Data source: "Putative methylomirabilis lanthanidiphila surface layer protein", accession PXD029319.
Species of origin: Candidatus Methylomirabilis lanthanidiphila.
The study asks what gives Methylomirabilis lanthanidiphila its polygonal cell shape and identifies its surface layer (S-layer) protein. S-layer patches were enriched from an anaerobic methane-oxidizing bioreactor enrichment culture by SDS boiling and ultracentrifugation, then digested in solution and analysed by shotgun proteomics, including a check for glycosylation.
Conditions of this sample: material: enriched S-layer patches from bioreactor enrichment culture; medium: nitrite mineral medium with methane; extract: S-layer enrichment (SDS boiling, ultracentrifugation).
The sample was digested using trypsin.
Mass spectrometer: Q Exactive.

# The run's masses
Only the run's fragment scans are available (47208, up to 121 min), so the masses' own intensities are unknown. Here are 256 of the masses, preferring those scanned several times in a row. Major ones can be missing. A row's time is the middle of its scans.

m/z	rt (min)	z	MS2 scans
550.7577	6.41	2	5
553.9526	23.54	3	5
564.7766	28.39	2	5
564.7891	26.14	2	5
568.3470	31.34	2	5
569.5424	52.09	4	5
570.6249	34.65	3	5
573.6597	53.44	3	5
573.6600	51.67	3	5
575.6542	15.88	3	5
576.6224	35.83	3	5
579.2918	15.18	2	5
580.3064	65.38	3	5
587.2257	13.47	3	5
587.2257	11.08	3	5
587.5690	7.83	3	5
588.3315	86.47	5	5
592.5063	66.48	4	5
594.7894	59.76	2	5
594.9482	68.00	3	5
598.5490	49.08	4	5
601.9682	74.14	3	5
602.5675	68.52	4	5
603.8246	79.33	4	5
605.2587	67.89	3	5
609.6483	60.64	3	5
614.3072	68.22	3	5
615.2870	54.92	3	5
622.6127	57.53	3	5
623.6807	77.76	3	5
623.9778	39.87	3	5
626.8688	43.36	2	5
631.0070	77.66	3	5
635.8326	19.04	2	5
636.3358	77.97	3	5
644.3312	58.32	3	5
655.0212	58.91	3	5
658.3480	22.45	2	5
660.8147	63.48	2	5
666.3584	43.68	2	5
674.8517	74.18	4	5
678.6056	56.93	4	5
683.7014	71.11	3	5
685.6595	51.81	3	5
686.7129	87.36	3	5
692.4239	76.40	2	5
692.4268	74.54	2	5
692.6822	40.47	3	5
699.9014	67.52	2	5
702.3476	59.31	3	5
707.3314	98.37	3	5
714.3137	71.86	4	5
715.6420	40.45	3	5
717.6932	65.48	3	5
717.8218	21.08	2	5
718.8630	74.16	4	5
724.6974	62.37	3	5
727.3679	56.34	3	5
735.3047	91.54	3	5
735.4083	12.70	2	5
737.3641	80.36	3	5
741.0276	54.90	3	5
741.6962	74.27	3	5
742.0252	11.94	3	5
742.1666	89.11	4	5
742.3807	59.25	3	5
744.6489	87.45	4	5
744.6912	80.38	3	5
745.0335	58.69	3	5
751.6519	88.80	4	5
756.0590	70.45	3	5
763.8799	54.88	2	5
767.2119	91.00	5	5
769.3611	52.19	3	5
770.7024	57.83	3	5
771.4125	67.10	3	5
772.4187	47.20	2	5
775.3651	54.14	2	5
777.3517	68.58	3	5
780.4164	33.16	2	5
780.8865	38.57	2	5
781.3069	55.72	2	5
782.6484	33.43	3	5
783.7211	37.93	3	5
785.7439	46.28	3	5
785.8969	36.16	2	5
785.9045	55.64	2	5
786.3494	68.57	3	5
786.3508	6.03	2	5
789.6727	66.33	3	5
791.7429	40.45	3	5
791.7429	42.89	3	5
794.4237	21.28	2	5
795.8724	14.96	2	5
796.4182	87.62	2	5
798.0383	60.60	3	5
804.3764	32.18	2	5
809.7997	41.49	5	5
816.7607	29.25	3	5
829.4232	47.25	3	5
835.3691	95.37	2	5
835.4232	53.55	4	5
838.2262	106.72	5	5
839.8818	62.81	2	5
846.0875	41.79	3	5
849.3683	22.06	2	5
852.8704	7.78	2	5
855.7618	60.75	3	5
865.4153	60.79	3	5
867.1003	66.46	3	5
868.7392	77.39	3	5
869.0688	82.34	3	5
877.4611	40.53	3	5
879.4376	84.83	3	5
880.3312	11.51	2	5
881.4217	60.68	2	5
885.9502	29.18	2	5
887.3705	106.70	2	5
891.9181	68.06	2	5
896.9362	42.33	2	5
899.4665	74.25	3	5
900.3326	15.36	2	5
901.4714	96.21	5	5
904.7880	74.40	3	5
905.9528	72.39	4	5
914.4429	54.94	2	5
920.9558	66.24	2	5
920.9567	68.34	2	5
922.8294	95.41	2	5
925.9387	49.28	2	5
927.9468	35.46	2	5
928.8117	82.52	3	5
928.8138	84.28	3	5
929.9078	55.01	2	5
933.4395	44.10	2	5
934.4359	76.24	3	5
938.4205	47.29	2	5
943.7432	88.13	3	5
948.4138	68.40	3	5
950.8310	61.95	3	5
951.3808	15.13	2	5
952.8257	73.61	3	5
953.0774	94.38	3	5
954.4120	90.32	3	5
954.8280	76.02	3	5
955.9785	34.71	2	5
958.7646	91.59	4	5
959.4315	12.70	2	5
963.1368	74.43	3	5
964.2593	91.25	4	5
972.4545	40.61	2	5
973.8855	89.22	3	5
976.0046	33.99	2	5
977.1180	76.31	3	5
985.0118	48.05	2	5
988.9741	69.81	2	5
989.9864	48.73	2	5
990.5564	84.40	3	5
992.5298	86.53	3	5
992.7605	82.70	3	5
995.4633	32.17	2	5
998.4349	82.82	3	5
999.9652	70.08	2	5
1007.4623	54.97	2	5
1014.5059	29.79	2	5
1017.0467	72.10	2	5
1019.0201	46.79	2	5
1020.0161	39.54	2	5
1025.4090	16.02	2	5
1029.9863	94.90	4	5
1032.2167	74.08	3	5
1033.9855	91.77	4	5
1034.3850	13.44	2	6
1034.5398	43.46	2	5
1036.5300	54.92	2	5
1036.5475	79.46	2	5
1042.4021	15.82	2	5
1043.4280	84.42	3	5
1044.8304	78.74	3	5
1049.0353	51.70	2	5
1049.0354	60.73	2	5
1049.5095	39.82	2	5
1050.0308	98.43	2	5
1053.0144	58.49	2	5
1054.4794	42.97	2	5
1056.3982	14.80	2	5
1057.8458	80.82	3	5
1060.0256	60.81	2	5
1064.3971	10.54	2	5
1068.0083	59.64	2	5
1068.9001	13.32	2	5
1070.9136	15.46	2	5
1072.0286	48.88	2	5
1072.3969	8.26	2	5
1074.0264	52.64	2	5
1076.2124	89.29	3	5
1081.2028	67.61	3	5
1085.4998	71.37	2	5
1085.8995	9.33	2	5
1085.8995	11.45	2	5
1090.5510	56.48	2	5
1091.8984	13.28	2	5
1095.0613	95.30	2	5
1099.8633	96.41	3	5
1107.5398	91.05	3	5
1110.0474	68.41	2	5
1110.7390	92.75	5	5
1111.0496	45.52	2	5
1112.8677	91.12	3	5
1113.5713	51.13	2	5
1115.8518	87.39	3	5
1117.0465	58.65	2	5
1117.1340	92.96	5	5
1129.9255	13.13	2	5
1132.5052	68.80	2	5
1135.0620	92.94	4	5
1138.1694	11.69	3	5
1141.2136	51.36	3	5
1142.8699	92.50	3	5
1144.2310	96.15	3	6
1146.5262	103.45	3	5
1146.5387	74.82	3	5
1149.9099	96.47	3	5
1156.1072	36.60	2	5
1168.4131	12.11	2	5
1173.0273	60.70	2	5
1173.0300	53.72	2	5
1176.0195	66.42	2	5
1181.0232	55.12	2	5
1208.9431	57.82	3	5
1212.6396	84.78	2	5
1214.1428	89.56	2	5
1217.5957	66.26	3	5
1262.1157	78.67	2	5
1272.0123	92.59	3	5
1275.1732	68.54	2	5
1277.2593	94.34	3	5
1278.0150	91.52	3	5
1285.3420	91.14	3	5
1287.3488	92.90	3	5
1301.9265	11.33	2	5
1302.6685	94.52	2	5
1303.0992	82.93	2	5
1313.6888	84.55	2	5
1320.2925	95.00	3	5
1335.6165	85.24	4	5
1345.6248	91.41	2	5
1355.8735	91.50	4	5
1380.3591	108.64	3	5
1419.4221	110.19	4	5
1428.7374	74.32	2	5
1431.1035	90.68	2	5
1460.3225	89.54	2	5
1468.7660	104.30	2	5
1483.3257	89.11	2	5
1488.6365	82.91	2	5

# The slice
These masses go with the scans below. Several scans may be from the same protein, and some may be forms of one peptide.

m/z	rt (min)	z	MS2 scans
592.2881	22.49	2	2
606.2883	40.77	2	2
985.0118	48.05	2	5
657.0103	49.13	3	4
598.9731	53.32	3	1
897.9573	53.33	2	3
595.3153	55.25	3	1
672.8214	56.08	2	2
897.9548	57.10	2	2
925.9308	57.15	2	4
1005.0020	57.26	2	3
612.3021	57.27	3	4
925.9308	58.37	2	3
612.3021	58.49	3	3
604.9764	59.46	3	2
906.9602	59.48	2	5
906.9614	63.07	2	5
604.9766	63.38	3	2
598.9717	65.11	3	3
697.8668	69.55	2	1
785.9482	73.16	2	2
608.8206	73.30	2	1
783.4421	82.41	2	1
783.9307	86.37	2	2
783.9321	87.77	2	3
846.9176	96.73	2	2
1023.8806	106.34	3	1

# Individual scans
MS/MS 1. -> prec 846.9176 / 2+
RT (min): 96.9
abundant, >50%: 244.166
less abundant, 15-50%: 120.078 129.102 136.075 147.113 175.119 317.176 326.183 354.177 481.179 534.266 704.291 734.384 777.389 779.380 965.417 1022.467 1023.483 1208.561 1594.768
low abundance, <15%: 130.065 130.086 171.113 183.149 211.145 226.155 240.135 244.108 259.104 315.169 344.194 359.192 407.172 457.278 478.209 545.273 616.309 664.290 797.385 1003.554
Fragment matches: none made
Interpretation: no confident match

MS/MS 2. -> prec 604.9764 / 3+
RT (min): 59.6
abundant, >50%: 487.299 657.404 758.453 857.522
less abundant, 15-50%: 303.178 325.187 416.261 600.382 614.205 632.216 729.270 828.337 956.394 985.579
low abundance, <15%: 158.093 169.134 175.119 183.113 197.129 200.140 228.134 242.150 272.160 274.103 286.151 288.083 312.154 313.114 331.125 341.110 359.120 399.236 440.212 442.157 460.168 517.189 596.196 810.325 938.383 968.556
Fragment matches:
158.093 → y1-NH3
169.134 → PV-CO internal
175.119 → y1
197.129 → PV internal
200.140 → VQ-CO internal
228.134 → VQ internal
242.150 → GLA internal
272.160 → TGL internal
274.103 → TGD internal
286.151 → y3-NH3
288.083 → b3
303.178 → y3
312.154 → DPV internal
325.187 → PVQ internal
331.125 → a4
341.110 → b4-H2O
359.120 → b4
399.236 → y4-NH3
416.261 → y4
440.212 → DPVQ internal
442.157 → b5-H2O
460.168 → b5
487.299 → y5
517.189 → b6
600.382 → y6
614.205 → b7-H2O
632.216 → b7
657.404 → y7
729.270 → b8
758.453 → y8
810.325 → b9-H2O
828.337 → b9
857.522 → y9
938.383 → b10-H2O
956.394 → b10
968.556 → y10-NH3
985.579 → y10
Interpretation: DDGATGDPVQVTGLALGAR (very strong)
Protein: IPTL-CTERM protein sorting domain-containing protein (MELA_00855, A0A564ZIL9)

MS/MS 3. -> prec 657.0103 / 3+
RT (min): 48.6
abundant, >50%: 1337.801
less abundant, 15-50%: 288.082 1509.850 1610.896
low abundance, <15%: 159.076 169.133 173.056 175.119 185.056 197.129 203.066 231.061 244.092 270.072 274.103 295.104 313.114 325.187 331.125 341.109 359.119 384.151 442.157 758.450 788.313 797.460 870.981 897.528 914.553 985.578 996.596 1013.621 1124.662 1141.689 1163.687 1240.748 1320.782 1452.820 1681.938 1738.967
Relative to scan 2, the neutral mass is about 156.10 Da heavier. Recurring here: that scan's b3, b4 and y1. Shifted by that mass: scan 2's y8 to 914.553 (y9 here), y9 to 1013.621 (y10 here), y10 to 1141.689 (y11 here).
Fragment matches:
159.076 → TG internal
169.133 → PV-CO internal
173.056 → DG internal
175.119 → y1
197.129 → PV internal
203.066 → a2
231.061 → b2
244.092 → DGA internal
270.072 → b3-H2O
274.103 → TGD internal
288.082 → b3
325.187 → PVQ internal
331.125 → a4
341.109 → b4-H2O
359.119 → b4
442.157 → b5-H2O
897.528 → y9-NH3
914.553 → y9
996.596 → y10-NH3
1013.621 → y10
1124.662 → y11-NH3
1141.689 → y11
1240.748 → y12
1320.782 → y13-NH3
1337.801 → y13
1452.820 → y14
1509.850 → y15
1610.896 → y16
1681.938 → y17
1738.967 → y18
Interpretation: DDGATGDPVQVTGLALGARR (very strong)
Protein: IPTL-CTERM protein sorting domain-containing protein (MELA_00855, A0A564ZIL9)

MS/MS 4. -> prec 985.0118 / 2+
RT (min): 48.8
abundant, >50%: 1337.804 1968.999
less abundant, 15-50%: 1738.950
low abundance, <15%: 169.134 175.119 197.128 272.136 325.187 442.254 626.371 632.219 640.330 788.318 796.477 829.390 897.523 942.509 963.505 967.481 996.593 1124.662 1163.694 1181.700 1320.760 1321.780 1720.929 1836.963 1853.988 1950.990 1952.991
Same neutral mass as scan 3, in a different charge state and at about the same time. Recurring here: that scan's y1, y13 and y18.
Fragment matches:
169.134 → PV-CO internal
175.119 → y1
197.128 → PV internal
325.187 → PVQ internal
442.254 → y4-NH3
626.371 → y6-NH3
632.219 → b7
796.477 → y8-NH3
897.523 → y9-NH3
996.593 → y10-NH3
1124.662 → y11-NH3
1337.804 → y13
1738.950 → y18
1836.963 → y19-NH3
1853.988 → y19
Interpretation: DDGATGDPVQVTGLALGARR (weak)
Protein: IPTL-CTERM protein sorting domain-containing protein (MELA_00855, A0A564ZIL9), if the peptide is right

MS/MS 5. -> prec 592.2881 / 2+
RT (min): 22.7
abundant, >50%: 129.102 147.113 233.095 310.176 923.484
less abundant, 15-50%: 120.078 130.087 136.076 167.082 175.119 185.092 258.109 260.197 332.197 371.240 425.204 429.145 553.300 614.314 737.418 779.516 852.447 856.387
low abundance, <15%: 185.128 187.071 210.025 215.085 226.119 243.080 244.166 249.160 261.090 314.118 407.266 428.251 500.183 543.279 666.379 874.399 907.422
Fragment matches:
129.102 → y1-H2O
130.087 → y1-NH3
136.076 → immonium Y
147.113 → y1
185.128 → AI internal
187.071 → AD internal
233.095 → a2
243.080 → b2-H2O
258.109 → ADA internal
261.090 → b2
310.176 → y2
314.118 → b3-H2O
425.204 → y3
428.251 → DAIK internal
429.145 → b4-H2O
500.183 → b5-H2O
553.300 → y4
666.379 → y5
737.418 → y6
852.447 → y7
856.387 → b8-H2O
874.399 → b8
923.484 → y8
Interpretation: EMADAIKDYK (very strong)
Protein: Ammonium transporter (MELA_01474, A0A564ZKM4)

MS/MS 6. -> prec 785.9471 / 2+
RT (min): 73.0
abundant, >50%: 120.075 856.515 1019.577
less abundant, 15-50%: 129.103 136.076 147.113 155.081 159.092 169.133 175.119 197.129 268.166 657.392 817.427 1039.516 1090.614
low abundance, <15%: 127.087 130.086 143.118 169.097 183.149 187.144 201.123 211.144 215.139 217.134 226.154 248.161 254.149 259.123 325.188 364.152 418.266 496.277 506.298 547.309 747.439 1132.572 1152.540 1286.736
Fragment matches:
129.103 → y1-H2O
130.086 → y1-NH3
136.076 → immonium Y
147.113 → y1
248.161 → y2
254.149 → GPV internal
268.166 → IGP internal
325.188 → GIGP internal
496.277 → PLVAD internal
547.309 → y5
856.515 → y8
1019.577 → y9
1090.614 → y10
1286.736 → y12
Interpretation: GGIGPVAYPLVADLTK (strong)
Protein: Peroxidase (MELA_00891, A0A564ZJ03)

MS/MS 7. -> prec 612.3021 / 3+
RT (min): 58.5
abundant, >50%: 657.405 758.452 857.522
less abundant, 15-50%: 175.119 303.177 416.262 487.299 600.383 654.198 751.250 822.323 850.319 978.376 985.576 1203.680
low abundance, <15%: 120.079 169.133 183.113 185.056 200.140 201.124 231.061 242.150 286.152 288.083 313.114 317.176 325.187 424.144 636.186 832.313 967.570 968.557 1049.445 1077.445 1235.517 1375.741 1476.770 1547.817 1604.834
Compared with scan 2, this peptide measures about 21.98 Da heavier. Recurring here: scan 2's y3, y4, y5, y6, y7, y8, y9 and y10. Shifted by that mass: that scan's b7 to 654.198, b8 to 751.250, b9 to 850.319, b10 to 978.376.
Fragment matches:
175.119 → y1
183.113 → VT-H2O internal
201.124 → VT internal
231.061 → b2
242.150 → GLA internal
286.152 → y3-NH3
288.083 → b3
303.177 → y3
325.187 → PVQ internal
416.262 → y4
487.299 → y5
600.383 → y6
636.186 → b7-H2O
654.198 → b7
657.405 → y7
751.250 → b8
758.452 → y8
822.323 → a9
832.313 → b9-H2O
850.319 → b9
857.522 → y9
967.570 → y10-H2O
968.557 → y10-NH3
978.376 → b10
985.576 → y10
1049.445 → a11
1077.445 → b11
1235.517 → b13
1375.741 → y14
1476.770 → y15
1547.817 → y16
1604.834 → y17
Interpretation: DDGATGDPVQVTGLALGAR plus a sodium ion in place of a proton (+21.982 Da), site not determined (strong)
Protein: IPTL-CTERM protein sorting domain-containing protein (MELA_00855, A0A564ZIL9)

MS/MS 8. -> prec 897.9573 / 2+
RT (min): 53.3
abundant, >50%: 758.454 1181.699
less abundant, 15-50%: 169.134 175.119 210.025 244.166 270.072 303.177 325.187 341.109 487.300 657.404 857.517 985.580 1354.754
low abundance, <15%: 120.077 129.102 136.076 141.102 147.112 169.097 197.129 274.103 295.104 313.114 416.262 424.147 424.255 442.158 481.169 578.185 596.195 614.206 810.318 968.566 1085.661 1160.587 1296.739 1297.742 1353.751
Fragment matches:
169.134 → PV-CO internal
175.119 → y1
197.129 → PV internal
270.072 → b3
274.103 → TGD internal
303.177 → y3
313.114 → a4
325.187 → PVQ internal
341.109 → b4
416.262 → y4
424.147 → b5-H2O
424.255 → PVQV internal
442.158 → b5
481.169 → b6-H2O
487.300 → y5
596.195 → b7-H2O
614.206 → b7
657.404 → y7
758.454 → y8
857.517 → y9
985.580 → y10
1181.699 → y12
1296.739 → y13
1297.742 → y13 13C
1353.751 → y14
Interpretation: D(-h2o)DGATGDPVQVTGLALGAR (weak); alternatively DD(-h2o)GATGDPVQVTGLALGAR (weak)
Protein: IPTL-CTERM protein sorting domain-containing protein (MELA_00855, A0A564ZIL9)

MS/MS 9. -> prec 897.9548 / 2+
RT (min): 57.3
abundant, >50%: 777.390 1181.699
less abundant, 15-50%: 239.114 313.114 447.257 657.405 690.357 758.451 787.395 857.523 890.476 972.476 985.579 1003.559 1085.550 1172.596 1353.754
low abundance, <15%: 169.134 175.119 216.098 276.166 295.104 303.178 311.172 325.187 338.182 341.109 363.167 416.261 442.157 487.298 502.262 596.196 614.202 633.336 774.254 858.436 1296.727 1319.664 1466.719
Fragment matches:
175.119 → y1
303.178 → y3
313.114 → a4
325.187 → PVQ internal
341.109 → b4
416.261 → y4
442.157 → b5
487.298 → y5
596.196 → b7-H2O
614.202 → b7
657.405 → y7
758.451 → y8
857.523 → y9
985.579 → y10
1181.699 → y12
1296.727 → y13
1353.754 → y14
Interpretation: D(-h2o)DGATGDPVQVTGLALGAR (weak); alternatively DD(-h2o)GATGDPVQVTGLALGAR (weak); alternatively DDGAT(-h2o)GDPVQVTGLALGAR (very weak)
Protein: IPTL-CTERM protein sorting domain-containing protein (MELA_00855, A0A564ZIL9)

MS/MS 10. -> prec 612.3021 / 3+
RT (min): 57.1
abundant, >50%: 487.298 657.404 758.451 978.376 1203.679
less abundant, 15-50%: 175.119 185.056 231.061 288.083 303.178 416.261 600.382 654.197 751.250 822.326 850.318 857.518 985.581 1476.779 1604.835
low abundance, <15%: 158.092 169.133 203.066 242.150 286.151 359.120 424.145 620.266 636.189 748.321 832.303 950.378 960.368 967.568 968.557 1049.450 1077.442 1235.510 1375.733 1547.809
Same precursor as scan 7. Recurring here: that scan's y7, y8, y9, y10, y14, y15, y16 and y17.
Fragment matches:
158.092 → y1-NH3
175.119 → y1
203.066 → a2
231.061 → b2
242.150 → GLA internal
286.151 → y3-NH3
288.083 → b3
303.178 → y3
359.120 → b4
416.261 → y4
487.298 → y5
600.382 → y6
636.189 → b7-H2O
654.197 → b7
657.404 → y7
751.250 → b8
758.451 → y8
822.326 → a9
832.303 → b9-H2O
850.318 → b9
857.518 → y9
950.378 → a10
960.368 → b10-H2O
967.568 → y10-H2O
968.557 → y10-NH3
978.376 → b10
985.581 → y10
1049.450 → a11
1077.442 → b11
1235.510 → b13
1375.733 → y14
1476.779 → y15
1547.809 → y16
1604.835 → y17
Interpretation: DDGATGDPVQVTGLALGAR with a sodium ion in place of a proton (+21.982 Da) (unlocalised) (strong)
Protein: IPTL-CTERM protein sorting domain-containing protein (MELA_00855, A0A564ZIL9)

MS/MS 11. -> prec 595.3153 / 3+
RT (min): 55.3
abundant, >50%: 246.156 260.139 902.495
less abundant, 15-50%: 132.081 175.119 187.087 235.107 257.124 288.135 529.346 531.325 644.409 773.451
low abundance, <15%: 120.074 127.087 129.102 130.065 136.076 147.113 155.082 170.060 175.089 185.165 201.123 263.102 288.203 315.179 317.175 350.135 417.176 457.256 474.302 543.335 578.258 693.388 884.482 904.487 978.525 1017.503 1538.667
Fragment matches: none made
Interpretation: not identified

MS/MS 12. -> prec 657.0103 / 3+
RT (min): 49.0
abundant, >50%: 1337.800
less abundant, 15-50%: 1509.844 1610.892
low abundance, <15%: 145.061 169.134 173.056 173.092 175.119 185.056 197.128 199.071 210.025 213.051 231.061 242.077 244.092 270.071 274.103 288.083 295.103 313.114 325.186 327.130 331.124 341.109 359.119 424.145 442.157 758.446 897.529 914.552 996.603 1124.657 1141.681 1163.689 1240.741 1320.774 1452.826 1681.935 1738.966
The same precursor as scan 3 and at about the same time. The peaks in common include scan 3's y11, y12, y13, y14, y15, y16, y17 and y18.
Fragment matches:
145.061 → DG-CO internal
169.134 → PV-CO internal
173.056 → DG internal
173.092 → AT internal
175.119 → y1
197.128 → PV internal
213.051 → b2-H2O
231.061 → b2
244.092 → DGA internal
270.071 → b3-H2O
274.103 → TGD internal
288.083 → b3
325.186 → PVQ internal
331.124 → a4
341.109 → b4-H2O
359.119 → b4
442.157 → b5-H2O
897.529 → y9-NH3
914.552 → y9
996.603 → y10-NH3
1124.657 → y11-NH3
1141.681 → y11
1240.741 → y12
1320.774 → y13-NH3
1337.800 → y13
1452.826 → y14
1509.844 → y15
1610.892 → y16
1681.935 → y17
1738.966 → y18
Interpretation: DDGATGDPVQVTGLALGARR (very strong)
Protein: IPTL-CTERM protein sorting domain-containing protein (MELA_00855, A0A564ZIL9)

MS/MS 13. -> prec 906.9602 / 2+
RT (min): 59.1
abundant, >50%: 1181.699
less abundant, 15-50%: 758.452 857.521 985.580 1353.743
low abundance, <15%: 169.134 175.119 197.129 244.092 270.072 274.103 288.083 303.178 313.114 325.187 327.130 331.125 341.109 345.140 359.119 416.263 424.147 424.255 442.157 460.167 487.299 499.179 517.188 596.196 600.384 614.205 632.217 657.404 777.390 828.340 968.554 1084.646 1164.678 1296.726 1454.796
Same neutral mass as scan 2, at another charge and at about the same time. The peaks in common include scan 2's y3, y4, y5, y6, y7, y8, y9 and y10.
Fragment matches:
169.134 → PV-CO internal
175.119 → y1
197.129 → PV internal
244.092 → DGA internal
270.072 → b3-H2O
274.103 → TGD internal
288.083 → b3
303.178 → y3
325.187 → PVQ internal
331.125 → a4
341.109 → b4-H2O
345.140 → DGAT internal
359.119 → b4
416.263 → y4
424.255 → PVQV internal
442.157 → b5-H2O
460.167 → b5
487.299 → y5
499.179 → b6-H2O
517.188 → b6
600.384 → y6
614.205 → b7-H2O
632.217 → b7
657.404 → y7
758.452 → y8
828.340 → b9
857.521 → y9
968.554 → y10-NH3
985.580 → y10
1084.646 → y11
1164.678 → y12-NH3
1181.699 → y12
1296.726 → y13
1353.743 → y14
1454.796 → y15
Interpretation: DDGATGDPVQVTGLALGAR (very strong)
Protein: IPTL-CTERM protein sorting domain-containing protein (MELA_00855, A0A564ZIL9)

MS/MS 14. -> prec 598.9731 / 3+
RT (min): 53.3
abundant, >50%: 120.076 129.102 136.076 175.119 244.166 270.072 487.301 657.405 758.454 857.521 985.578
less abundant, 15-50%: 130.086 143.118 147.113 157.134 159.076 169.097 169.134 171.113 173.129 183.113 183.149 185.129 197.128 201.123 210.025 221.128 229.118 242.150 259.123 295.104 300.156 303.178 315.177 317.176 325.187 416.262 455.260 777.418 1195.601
Fragment matches:
175.119 → y1
242.150 → GLA internal
270.072 → b3
303.178 → y3
325.187 → PVQ internal
416.262 → y4
487.301 → y5
657.405 → y7
758.454 → y8
857.521 → y9
985.578 → y10
Interpretation: D(-h2o)DGATGDPVQVTGLALGAR (very weak); alternatively DD(-h2o)GATGDPVQVTGLALGAR (very weak); alternatively DDGATGD(-h2o)PVQVTGLALGAR (very weak); alternatively DDGAT(-h2o)GDPVQVTGLALGAR (very weak)
Protein: IPTL-CTERM protein sorting domain-containing protein (MELA_00855, A0A564ZIL9)

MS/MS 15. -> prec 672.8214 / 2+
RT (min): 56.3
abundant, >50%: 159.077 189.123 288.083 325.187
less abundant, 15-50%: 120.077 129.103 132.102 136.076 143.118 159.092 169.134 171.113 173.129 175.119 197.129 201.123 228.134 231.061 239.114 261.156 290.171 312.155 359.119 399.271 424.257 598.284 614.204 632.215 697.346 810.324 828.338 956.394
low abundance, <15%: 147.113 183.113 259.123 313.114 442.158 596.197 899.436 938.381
Against scan 13, the neutral mass is about 468.28 Da lighter. Shared peaks include that scan's b3, b4, b7 and b9. Shifted by that mass: that scan's y6 to 132.102 (y1 here), y7 to 189.123 (y2 here), y8 to 290.171 (y3 here).
Fragment matches:
132.102 → y1
159.077 → TG internal
169.134 → PV-CO internal
171.113 → y2-H2O
173.129 → VT-CO internal
183.113 → VT-H2O internal
189.123 → y2
197.129 → PV internal
201.123 → VT internal
228.134 → VQ internal
231.061 → b2
288.083 → b3
290.171 → y3
312.155 → DPV internal
325.187 → PVQ internal
359.119 → b4
424.257 → PVQV internal
442.158 → b5-H2O
614.204 → b7-H2O
632.215 → b7
810.324 → b9-H2O
828.338 → b9
938.381 → b10-H2O
956.394 → b10
Interpretation: DDGATGDPVQVTGL (very strong)
Protein: IPTL-CTERM protein sorting domain-containing protein (MELA_00855, A0A564ZIL9)

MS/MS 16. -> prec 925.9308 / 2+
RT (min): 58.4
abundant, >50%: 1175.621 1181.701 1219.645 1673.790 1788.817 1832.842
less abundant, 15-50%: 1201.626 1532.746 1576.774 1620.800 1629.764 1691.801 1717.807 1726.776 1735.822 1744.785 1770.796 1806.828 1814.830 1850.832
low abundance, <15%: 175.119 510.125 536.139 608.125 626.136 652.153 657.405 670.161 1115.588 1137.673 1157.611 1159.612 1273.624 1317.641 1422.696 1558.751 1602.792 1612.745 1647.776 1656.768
Fragment matches:
175.119 → y1
652.153 → b7-H2O
657.405 → y7
670.161 → b7
1181.701 → y12
1317.641 → y13-NH3
1602.792 → y17-H2O
1620.800 → y17
1717.807 → y18-H2O
1735.822 → y18
Interpretation: DDGATGDPVQVTGLALGAR + a calcium ion in place of two protons (+37.947 Da) (site open) (weak)
Protein: IPTL-CTERM protein sorting domain-containing protein (MELA_00855, A0A564ZIL9), if the peptide is right

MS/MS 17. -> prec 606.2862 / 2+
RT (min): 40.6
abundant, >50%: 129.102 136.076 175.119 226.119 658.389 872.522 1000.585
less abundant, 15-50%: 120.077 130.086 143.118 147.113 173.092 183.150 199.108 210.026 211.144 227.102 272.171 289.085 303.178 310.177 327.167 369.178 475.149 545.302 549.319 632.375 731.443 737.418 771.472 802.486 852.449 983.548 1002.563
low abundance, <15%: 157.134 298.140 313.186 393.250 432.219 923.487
Against scan 5, this peptide measures about 28.00 Da heavier. Shared peaks include that scan's y1, y2, y6, y7 and y8. Shifted by that mass: scan 5's b2 to 289.085.
Fragment matches:
129.102 → y1-H2O
130.086 → y1-NH3
136.076 → immonium Y
147.113 → y1
289.085 → b2
310.177 → y2
475.149 → b4
737.418 → y6
852.449 → y7
923.487 → y8
Interpretation: (fo)-EMADAIKDYK (strong)
Protein: Ammonium transporter (MELA_01474, A0A564ZKM4)

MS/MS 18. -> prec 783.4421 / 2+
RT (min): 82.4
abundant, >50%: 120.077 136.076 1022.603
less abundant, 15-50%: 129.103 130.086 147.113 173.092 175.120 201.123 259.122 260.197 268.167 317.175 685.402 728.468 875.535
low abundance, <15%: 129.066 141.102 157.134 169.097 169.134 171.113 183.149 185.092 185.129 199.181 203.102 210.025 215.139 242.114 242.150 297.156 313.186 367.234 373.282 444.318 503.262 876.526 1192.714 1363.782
Fragment matches:
129.103 → y1-H2O
130.086 → y1-NH3
147.113 → y1
157.134 → LA-CO internal
171.113 → GL internal
185.092 → b2-H2O
185.129 → LA internal
203.102 → b2
242.114 → b3-H2O
242.150 → GLA internal
260.197 → y2
373.282 → y3
444.318 → y4
728.468 → y8
875.535 → y9
1022.603 → y10
1192.714 → y12
1363.782 → y14
Interpretation: TTGNGLFFGGGLALLK (very strong)
Protein: Ammonium transporter (MELA_01474, A0A564ZKM4)

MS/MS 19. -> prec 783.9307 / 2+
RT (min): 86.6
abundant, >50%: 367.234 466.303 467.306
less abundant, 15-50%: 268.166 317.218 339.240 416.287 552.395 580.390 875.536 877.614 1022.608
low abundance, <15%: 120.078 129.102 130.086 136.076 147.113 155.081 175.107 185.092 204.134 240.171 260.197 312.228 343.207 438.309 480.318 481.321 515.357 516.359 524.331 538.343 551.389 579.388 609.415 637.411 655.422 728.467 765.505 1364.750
Against scan 18, the neutral mass is about 0.98 Da heavier. Shared peaks include that scan's y1, y2, y8, y9 and y10. Shifted by that mass: scan 18's y14 to 1364.750.
Fragment matches:
129.102 → y1-H2O
130.086 → y1-NH3
147.113 → y1
175.107 → a2
185.092 → b2-H2O
260.197 → y2
728.467 → y8
875.536 → y9
1022.608 → y10
1364.750 → y14
Interpretation: TTGN(deam)GLFFGGGLALLK (strong)
Protein: Ammonium transporter (MELA_01474, A0A564ZKM4)

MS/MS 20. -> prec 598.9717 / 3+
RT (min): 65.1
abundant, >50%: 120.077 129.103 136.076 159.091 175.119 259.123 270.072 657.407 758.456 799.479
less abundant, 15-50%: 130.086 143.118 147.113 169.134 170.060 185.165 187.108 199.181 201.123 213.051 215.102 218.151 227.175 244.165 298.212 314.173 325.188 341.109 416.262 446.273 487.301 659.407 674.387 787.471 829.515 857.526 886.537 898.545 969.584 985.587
Fragment matches:
175.119 → y1
213.051 → b2
270.072 → b3
298.212 → LAL internal
325.188 → PVQ internal
341.109 → b4
416.262 → y4
487.301 → y5
657.407 → y7
758.456 → y8
857.526 → y9
985.587 → y10
Interpretation: D(-h2o)DGATGDPVQVTGLALGAR (weak); alternatively DD(-h2o)GATGDPVQVTGLALGAR (weak)
Protein: IPTL-CTERM protein sorting domain-containing protein (MELA_00855, A0A564ZIL9)

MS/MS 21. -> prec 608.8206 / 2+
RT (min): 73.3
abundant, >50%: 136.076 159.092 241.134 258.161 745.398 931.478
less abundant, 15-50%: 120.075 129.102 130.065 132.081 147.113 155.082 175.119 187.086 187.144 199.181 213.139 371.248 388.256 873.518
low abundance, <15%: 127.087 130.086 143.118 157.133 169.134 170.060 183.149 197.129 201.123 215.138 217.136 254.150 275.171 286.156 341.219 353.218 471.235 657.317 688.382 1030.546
Fragment matches:
129.102 → y1-H2O
130.086 → y1-NH3
147.113 → y1
159.092 → immonium W
258.161 → a2
275.171 → y2
286.156 → b2
388.256 → y3
688.382 → y6
745.398 → y7
931.478 → y8
1030.546 → y9
Interpretation: WVWGGGWLQK (very strong)
Protein: Ammonium transporter (MELA_01474, A0A564ZKM4)

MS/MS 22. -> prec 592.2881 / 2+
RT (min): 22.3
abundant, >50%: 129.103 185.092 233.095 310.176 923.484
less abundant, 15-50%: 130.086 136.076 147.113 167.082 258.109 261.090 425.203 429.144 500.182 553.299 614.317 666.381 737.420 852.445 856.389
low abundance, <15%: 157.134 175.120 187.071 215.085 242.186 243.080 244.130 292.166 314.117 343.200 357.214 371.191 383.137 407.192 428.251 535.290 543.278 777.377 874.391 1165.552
The same precursor as scan 5 and at about the same time. The peaks in common include scan 5's y1, y2, y3, y4, y5, y6, y7 and y8.
Fragment matches:
129.103 → y1-H2O
130.086 → y1-NH3
136.076 → immonium Y
147.113 → y1
187.071 → AD internal
233.095 → a2
242.186 → IK internal
243.080 → b2-H2O
244.130 → KD internal
258.109 → ADA internal
261.090 → b2
292.166 → y2-H2O
310.176 → y2
314.117 → b3-H2O
357.214 → IKD internal
371.191 → ADAI internal
407.192 → y3-H2O
425.203 → y3
428.251 → DAIK internal
429.144 → b4-H2O
500.182 → b5-H2O
535.290 → y4-H2O
553.299 → y4
666.381 → y5
737.420 → y6
852.445 → y7
856.389 → b8-H2O
874.391 → b8
923.484 → y8
Interpretation: EMADAIKDYK (very strong)
Protein: Ammonium transporter (MELA_01474, A0A564ZKM4)

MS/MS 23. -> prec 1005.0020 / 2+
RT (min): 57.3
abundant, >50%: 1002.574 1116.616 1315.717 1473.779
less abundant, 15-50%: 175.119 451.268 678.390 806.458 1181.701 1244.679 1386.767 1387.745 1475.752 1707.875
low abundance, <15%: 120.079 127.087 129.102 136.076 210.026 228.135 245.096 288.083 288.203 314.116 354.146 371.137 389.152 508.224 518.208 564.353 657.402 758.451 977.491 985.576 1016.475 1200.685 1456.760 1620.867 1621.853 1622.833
Fragment matches: none made
Interpretation: no peptide assigned

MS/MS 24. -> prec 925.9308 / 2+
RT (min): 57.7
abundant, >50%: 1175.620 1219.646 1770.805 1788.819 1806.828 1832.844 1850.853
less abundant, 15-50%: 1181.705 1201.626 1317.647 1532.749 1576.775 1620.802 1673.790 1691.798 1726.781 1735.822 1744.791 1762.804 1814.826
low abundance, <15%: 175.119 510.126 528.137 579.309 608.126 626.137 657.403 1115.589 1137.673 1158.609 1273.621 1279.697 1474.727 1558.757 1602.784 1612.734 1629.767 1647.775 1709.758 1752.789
Fragment matches:
175.119 → y1
657.403 → y7
1181.705 → y12
1317.647 → y13-NH3
1474.727 → y15-H2O
1602.784 → y17-H2O
1620.802 → y17
1735.822 → y18
1850.853 → precursor
Interpretation: DDGATGDPVQVTGLALGAR + a calcium ion in place of two protons (+37.947 Da) (site open) (weak)
Protein: IPTL-CTERM protein sorting domain-containing protein (MELA_00855, A0A564ZIL9), if the peptide is right

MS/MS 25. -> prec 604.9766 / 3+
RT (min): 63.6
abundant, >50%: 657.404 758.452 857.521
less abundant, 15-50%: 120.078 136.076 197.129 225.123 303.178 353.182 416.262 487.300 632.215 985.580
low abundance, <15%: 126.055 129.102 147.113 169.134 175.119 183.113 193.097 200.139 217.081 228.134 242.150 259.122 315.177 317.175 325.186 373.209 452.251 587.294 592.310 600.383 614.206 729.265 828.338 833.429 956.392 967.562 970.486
The same precursor as scan 2, but 4 min later. Shared peaks include scan 2's y3, y4, y5, y6, y7, y8, y9 and y10.
Fragment matches:
169.134 → PV-CO internal
175.119 → y1
197.129 → PV internal
200.139 → VQ-CO internal
228.134 → VQ internal
242.150 → GLA internal
303.178 → y3
325.186 → PVQ internal
416.262 → y4
487.300 → y5
600.383 → y6
614.206 → b7-H2O
632.215 → b7
657.404 → y7
729.265 → b8
758.452 → y8
828.338 → b9
857.521 → y9
956.392 → b10
967.562 → y10-H2O
985.580 → y10
Interpretation: DDGATGDPVQVTGLALGAR (very strong)
Protein: IPTL-CTERM protein sorting domain-containing protein (MELA_00855, A0A564ZIL9)

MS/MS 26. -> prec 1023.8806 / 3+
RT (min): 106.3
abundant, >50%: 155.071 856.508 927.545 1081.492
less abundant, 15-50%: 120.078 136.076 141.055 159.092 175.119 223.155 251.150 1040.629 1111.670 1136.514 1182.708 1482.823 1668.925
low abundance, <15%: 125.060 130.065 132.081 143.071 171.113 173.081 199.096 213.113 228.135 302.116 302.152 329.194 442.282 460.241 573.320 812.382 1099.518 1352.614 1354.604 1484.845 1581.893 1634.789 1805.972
Fragment matches:
159.092 → immonium W
171.113 → b2
175.119 → y1
302.116 → WD internal
302.152 → b3
329.194 → y3
442.282 → y4
573.320 → y5
856.508 → y8
927.545 → y9
1040.629 → y10
1111.670 → y11
1182.708 → y12
1482.823 → y15
1581.893 → y16
1668.925 → y17
1805.972 → y18
Interpretation: LGMWDFAGSTVVHSVGGWAALAGILMLGPR (strong)
Protein: Ammonium transporter (MELA_01474, A0A564ZKM4)

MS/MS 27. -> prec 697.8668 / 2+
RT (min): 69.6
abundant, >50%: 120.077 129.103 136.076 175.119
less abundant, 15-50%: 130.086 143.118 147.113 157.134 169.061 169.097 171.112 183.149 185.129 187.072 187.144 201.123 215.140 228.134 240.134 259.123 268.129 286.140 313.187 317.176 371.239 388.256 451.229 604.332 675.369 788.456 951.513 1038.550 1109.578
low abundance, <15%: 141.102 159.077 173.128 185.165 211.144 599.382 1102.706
Fragment matches:
136.076 → immonium Y
159.077 → a2
169.061 → b2-H2O
187.072 → b2
228.134 → GVA internal
268.129 → b3-H2O
286.140 → b3
388.256 → y4
604.332 → y6
675.369 → y7
788.456 → y8
951.513 → y9
1038.550 → y10
1109.578 → y11
Interpretation: EGVASYLASEAGKL (very strong)
Protein: Peroxidase (MELA_00891, A0A564ZJ03)

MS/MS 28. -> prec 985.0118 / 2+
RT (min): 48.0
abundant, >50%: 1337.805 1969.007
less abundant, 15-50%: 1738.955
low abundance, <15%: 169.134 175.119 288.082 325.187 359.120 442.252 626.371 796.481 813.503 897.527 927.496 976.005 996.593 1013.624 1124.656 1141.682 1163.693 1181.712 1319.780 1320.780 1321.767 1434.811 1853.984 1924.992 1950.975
Same neutral mass as scan 3, at another charge. Shared peaks include scan 3's b3, b4, y1, y10, y11, y13 and y18.
Fragment matches:
175.119 → y1
288.082 → b3
325.187 → PVQ internal
359.120 → b4
442.252 → y4-NH3
626.371 → y6-NH3
796.481 → y8-NH3
813.503 → y8
897.527 → y9-NH3
927.496 → y19(2+)
976.005 → precursor-H2O(2+)
996.593 → y10-NH3
1013.624 → y10
1124.656 → y11-NH3
1141.682 → y11
1319.780 → y13-H2O
1320.780 → y13-NH3
1337.805 → y13
1434.811 → y14-H2O
1738.955 → y18
1853.984 → y19
1969.007 → precursor
Interpretation: DDGATGDPVQVTGLALGARR (strong)
Protein: IPTL-CTERM protein sorting domain-containing protein (MELA_00855, A0A564ZIL9)

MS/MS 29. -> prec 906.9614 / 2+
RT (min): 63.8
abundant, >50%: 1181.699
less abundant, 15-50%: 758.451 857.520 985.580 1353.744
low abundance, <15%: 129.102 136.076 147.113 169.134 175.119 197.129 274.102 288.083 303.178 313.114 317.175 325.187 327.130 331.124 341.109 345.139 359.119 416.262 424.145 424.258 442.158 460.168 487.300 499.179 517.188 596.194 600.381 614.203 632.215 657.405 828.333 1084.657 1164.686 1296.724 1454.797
Same neutral mass as scan 25, at another charge and at about the same time. Shared peaks include scan 25's y3, y4, y5, y6, y7, y8, y9 and y10.
Fragment matches:
169.134 → PV-CO internal
175.119 → y1
197.129 → PV internal
274.102 → TGD internal
288.083 → b3
303.178 → y3
325.187 → PVQ internal
331.124 → a4
341.109 → b4-H2O
345.139 → DGAT internal
359.119 → b4
416.262 → y4
424.258 → PVQV internal
442.158 → b5-H2O
460.168 → b5
487.300 → y5
499.179 → b6-H2O
517.188 → b6
600.381 → y6
614.203 → b7-H2O
632.215 → b7
657.405 → y7
758.451 → y8
828.333 → b9
857.520 → y9
985.580 → y10
1181.699 → y12
1296.724 → y13
1353.744 → y14
1454.797 → y15
Interpretation: DDGATGDPVQVTGLALGAR (very strong)
Protein: IPTL-CTERM protein sorting domain-containing protein (MELA_00855, A0A564ZIL9)

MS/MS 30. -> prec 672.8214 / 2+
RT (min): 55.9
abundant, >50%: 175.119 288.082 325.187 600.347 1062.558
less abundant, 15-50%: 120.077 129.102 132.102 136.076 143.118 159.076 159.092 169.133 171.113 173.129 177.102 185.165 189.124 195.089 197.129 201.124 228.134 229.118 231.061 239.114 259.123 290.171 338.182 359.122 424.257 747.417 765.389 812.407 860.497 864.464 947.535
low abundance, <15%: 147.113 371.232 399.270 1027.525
Same precursor as scan 15 and at about the same time. The peaks in common include scan 15's b2, b3, b4, y1, y2 and y3.
Fragment matches:
132.102 → y1
171.113 → y2-H2O
189.124 → y2
231.061 → b2
288.082 → b3
290.171 → y3
359.122 → b4
371.232 → y4-H2O
Interpretation: DDGATGDPVQVTGL (strong)
Protein: IPTL-CTERM protein sorting domain-containing protein (MELA_00855, A0A564ZIL9)

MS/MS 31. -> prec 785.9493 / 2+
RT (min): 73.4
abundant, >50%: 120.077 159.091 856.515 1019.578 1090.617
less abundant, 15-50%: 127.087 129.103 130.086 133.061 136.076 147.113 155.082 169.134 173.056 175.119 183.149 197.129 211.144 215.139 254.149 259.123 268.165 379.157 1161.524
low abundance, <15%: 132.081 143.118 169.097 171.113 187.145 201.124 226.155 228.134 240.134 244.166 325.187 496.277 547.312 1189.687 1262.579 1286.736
Same precursor as scan 6 and at about the same time. Recurring here: that scan's y1, y5, y8, y9, y10 and y12.
Fragment matches:
129.103 → y1-H2O
130.086 → y1-NH3
136.076 → immonium Y
147.113 → y1
228.134 → b3
254.149 → GPV internal
268.165 → IGP internal
325.187 → GIGP internal
496.277 → PLVAD internal
547.312 → y5
856.515 → y8
1019.578 → y9
1090.617 → y10
1189.687 → y11
1286.736 → y12
Interpretation: GGIGPVAYPLVADLTK (very strong)
Protein: Peroxidase (MELA_00891, A0A564ZJ03)

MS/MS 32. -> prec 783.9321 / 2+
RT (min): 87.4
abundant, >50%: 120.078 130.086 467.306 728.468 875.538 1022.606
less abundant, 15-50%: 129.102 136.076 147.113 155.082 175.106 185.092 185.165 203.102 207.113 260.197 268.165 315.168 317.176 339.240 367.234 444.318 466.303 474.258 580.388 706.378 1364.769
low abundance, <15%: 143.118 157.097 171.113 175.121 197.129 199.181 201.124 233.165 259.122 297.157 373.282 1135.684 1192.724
The same precursor as scan 19. Recurring here: scan 19's y1, y2, y8, y9, y10 and y14.
Fragment matches:
129.102 → y1-H2O
130.086 → y1-NH3
143.118 → GL-CO internal
147.113 → y1
171.113 → GL internal
175.106 → a2
185.092 → b2-H2O
203.102 → b2
260.197 → y2
373.282 → y3
444.318 → y4
728.468 → y8
875.538 → y9
1022.606 → y10
1135.684 → y11
1364.769 → y14
Interpretation: TTGN(deam)GLFFGGGLALLK (very strong)
Protein: Ammonium transporter (MELA_01474, A0A564ZKM4)

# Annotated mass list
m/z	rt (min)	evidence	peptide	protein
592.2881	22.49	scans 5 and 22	EMADAIKDYK	Ammonium transporter (A0A564ZKM4)
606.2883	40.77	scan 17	(fo)-EMADAIKDYK	Ammonium transporter (A0A564ZKM4)
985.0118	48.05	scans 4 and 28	DDGATGDPVQVTGLALGARR	IPTL-CTERM protein sorting domain-containing protein (A0A564ZIL9)
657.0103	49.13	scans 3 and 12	DDGATGDPVQVTGLALGARR	IPTL-CTERM protein sorting domain-containing protein (A0A564ZIL9)
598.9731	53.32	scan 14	D(-h2o)DGATGDPVQVTGLALGAR (site uncertain)	IPTL-CTERM protein sorting domain-containing protein (A0A564ZIL9)
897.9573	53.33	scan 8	D(-h2o)DGATGDPVQVTGLALGAR (site uncertain)	IPTL-CTERM protein sorting domain-containing protein (A0A564ZIL9)
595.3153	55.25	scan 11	unlabelled	-
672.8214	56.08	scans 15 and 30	DDGATGDPVQVTGL	IPTL-CTERM protein sorting domain-containing protein (A0A564ZIL9)
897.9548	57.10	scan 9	D(-h2o)DGATGDPVQVTGLALGAR (site uncertain)	IPTL-CTERM protein sorting domain-containing protein (A0A564ZIL9)
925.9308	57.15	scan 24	DDGATGDPVQVTGLALGAR with a calcium ion in place of two protons (+37.947 Da) (unlocalised) (only a guess)	IPTL-CTERM protein sorting domain-containing protein (A0A564ZIL9), if the peptide is right
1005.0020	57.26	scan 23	unlabelled	-
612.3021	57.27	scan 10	DDGATGDPVQVTGLALGAR and a sodium ion in place of a proton (+21.982 Da), position not fixed by the fragments	IPTL-CTERM protein sorting domain-containing protein (A0A564ZIL9)
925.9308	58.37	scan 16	DDGATGDPVQVTGLALGAR with a calcium ion in place of two protons (+37.947 Da) (unlocalised) (only a guess)	IPTL-CTERM protein sorting domain-containing protein (A0A564ZIL9), if the peptide is right
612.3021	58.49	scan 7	DDGATGDPVQVTGLALGAR and a sodium ion in place of a proton (+21.982 Da), position not fixed by the fragments	IPTL-CTERM protein sorting domain-containing protein (A0A564ZIL9)
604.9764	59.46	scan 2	DDGATGDPVQVTGLALGAR	IPTL-CTERM protein sorting domain-containing protein (A0A564ZIL9)
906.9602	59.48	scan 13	DDGATGDPVQVTGLALGAR	IPTL-CTERM protein sorting domain-containing protein (A0A564ZIL9)
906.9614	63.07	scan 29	DDGATGDPVQVTGLALGAR	IPTL-CTERM protein sorting domain-containing protein (A0A564ZIL9)
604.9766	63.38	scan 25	DDGATGDPVQVTGLALGAR	IPTL-CTERM protein sorting domain-containing protein (A0A564ZIL9)
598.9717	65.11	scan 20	D(-h2o)DGATGDPVQVTGLALGAR (site uncertain)	IPTL-CTERM protein sorting domain-containing protein (A0A564ZIL9)
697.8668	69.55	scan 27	EGVASYLASEAGKL	Peroxidase (A0A564ZJ03)
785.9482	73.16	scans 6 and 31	GGIGPVAYPLVADLTK	Peroxidase (A0A564ZJ03)
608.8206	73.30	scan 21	WVWGGGWLQK	Ammonium transporter (A0A564ZKM4)
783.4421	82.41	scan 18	TTGNGLFFGGGLALLK	Ammonium transporter (A0A564ZKM4)
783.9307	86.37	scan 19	TTGN(deam)GLFFGGGLALLK	Ammonium transporter (A0A564ZKM4)
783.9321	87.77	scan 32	TTGN(deam)GLFFGGGLALLK	Ammonium transporter (A0A564ZKM4)
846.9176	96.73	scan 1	unlabelled	-
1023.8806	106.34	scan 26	LGMWDFAGSTVVHSVGGWAALAGILMLGPR	Ammonium transporter (A0A564ZKM4)

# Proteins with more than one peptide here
- Scans 2, 3, 7, 8, 9, 10, 12, 13, 14, 15, 20, 25, 28, 29 and 30: 3 peptides of IPTL-CTERM protein sorting domain-containing protein (MELA_00855, A0A564ZIL9). These scans cover residues 54-73 of its 316 residues. Scans 4, 16 and 24 may belong here too.
- Scans 5, 17, 18, 19, 21, 22, 26 and 32: 4 peptides of Ammonium transporter (MELA_01474, A0A564ZKM4). These scans cover residues 49-58, 211-250 and 411-426 of its 513 residues.
- Scans 6, 27 and 31: 2 peptides of Peroxidase (MELA_00891, A0A564ZJ03). These scans cover residues 94-109 and 187-200 of its 200 residues.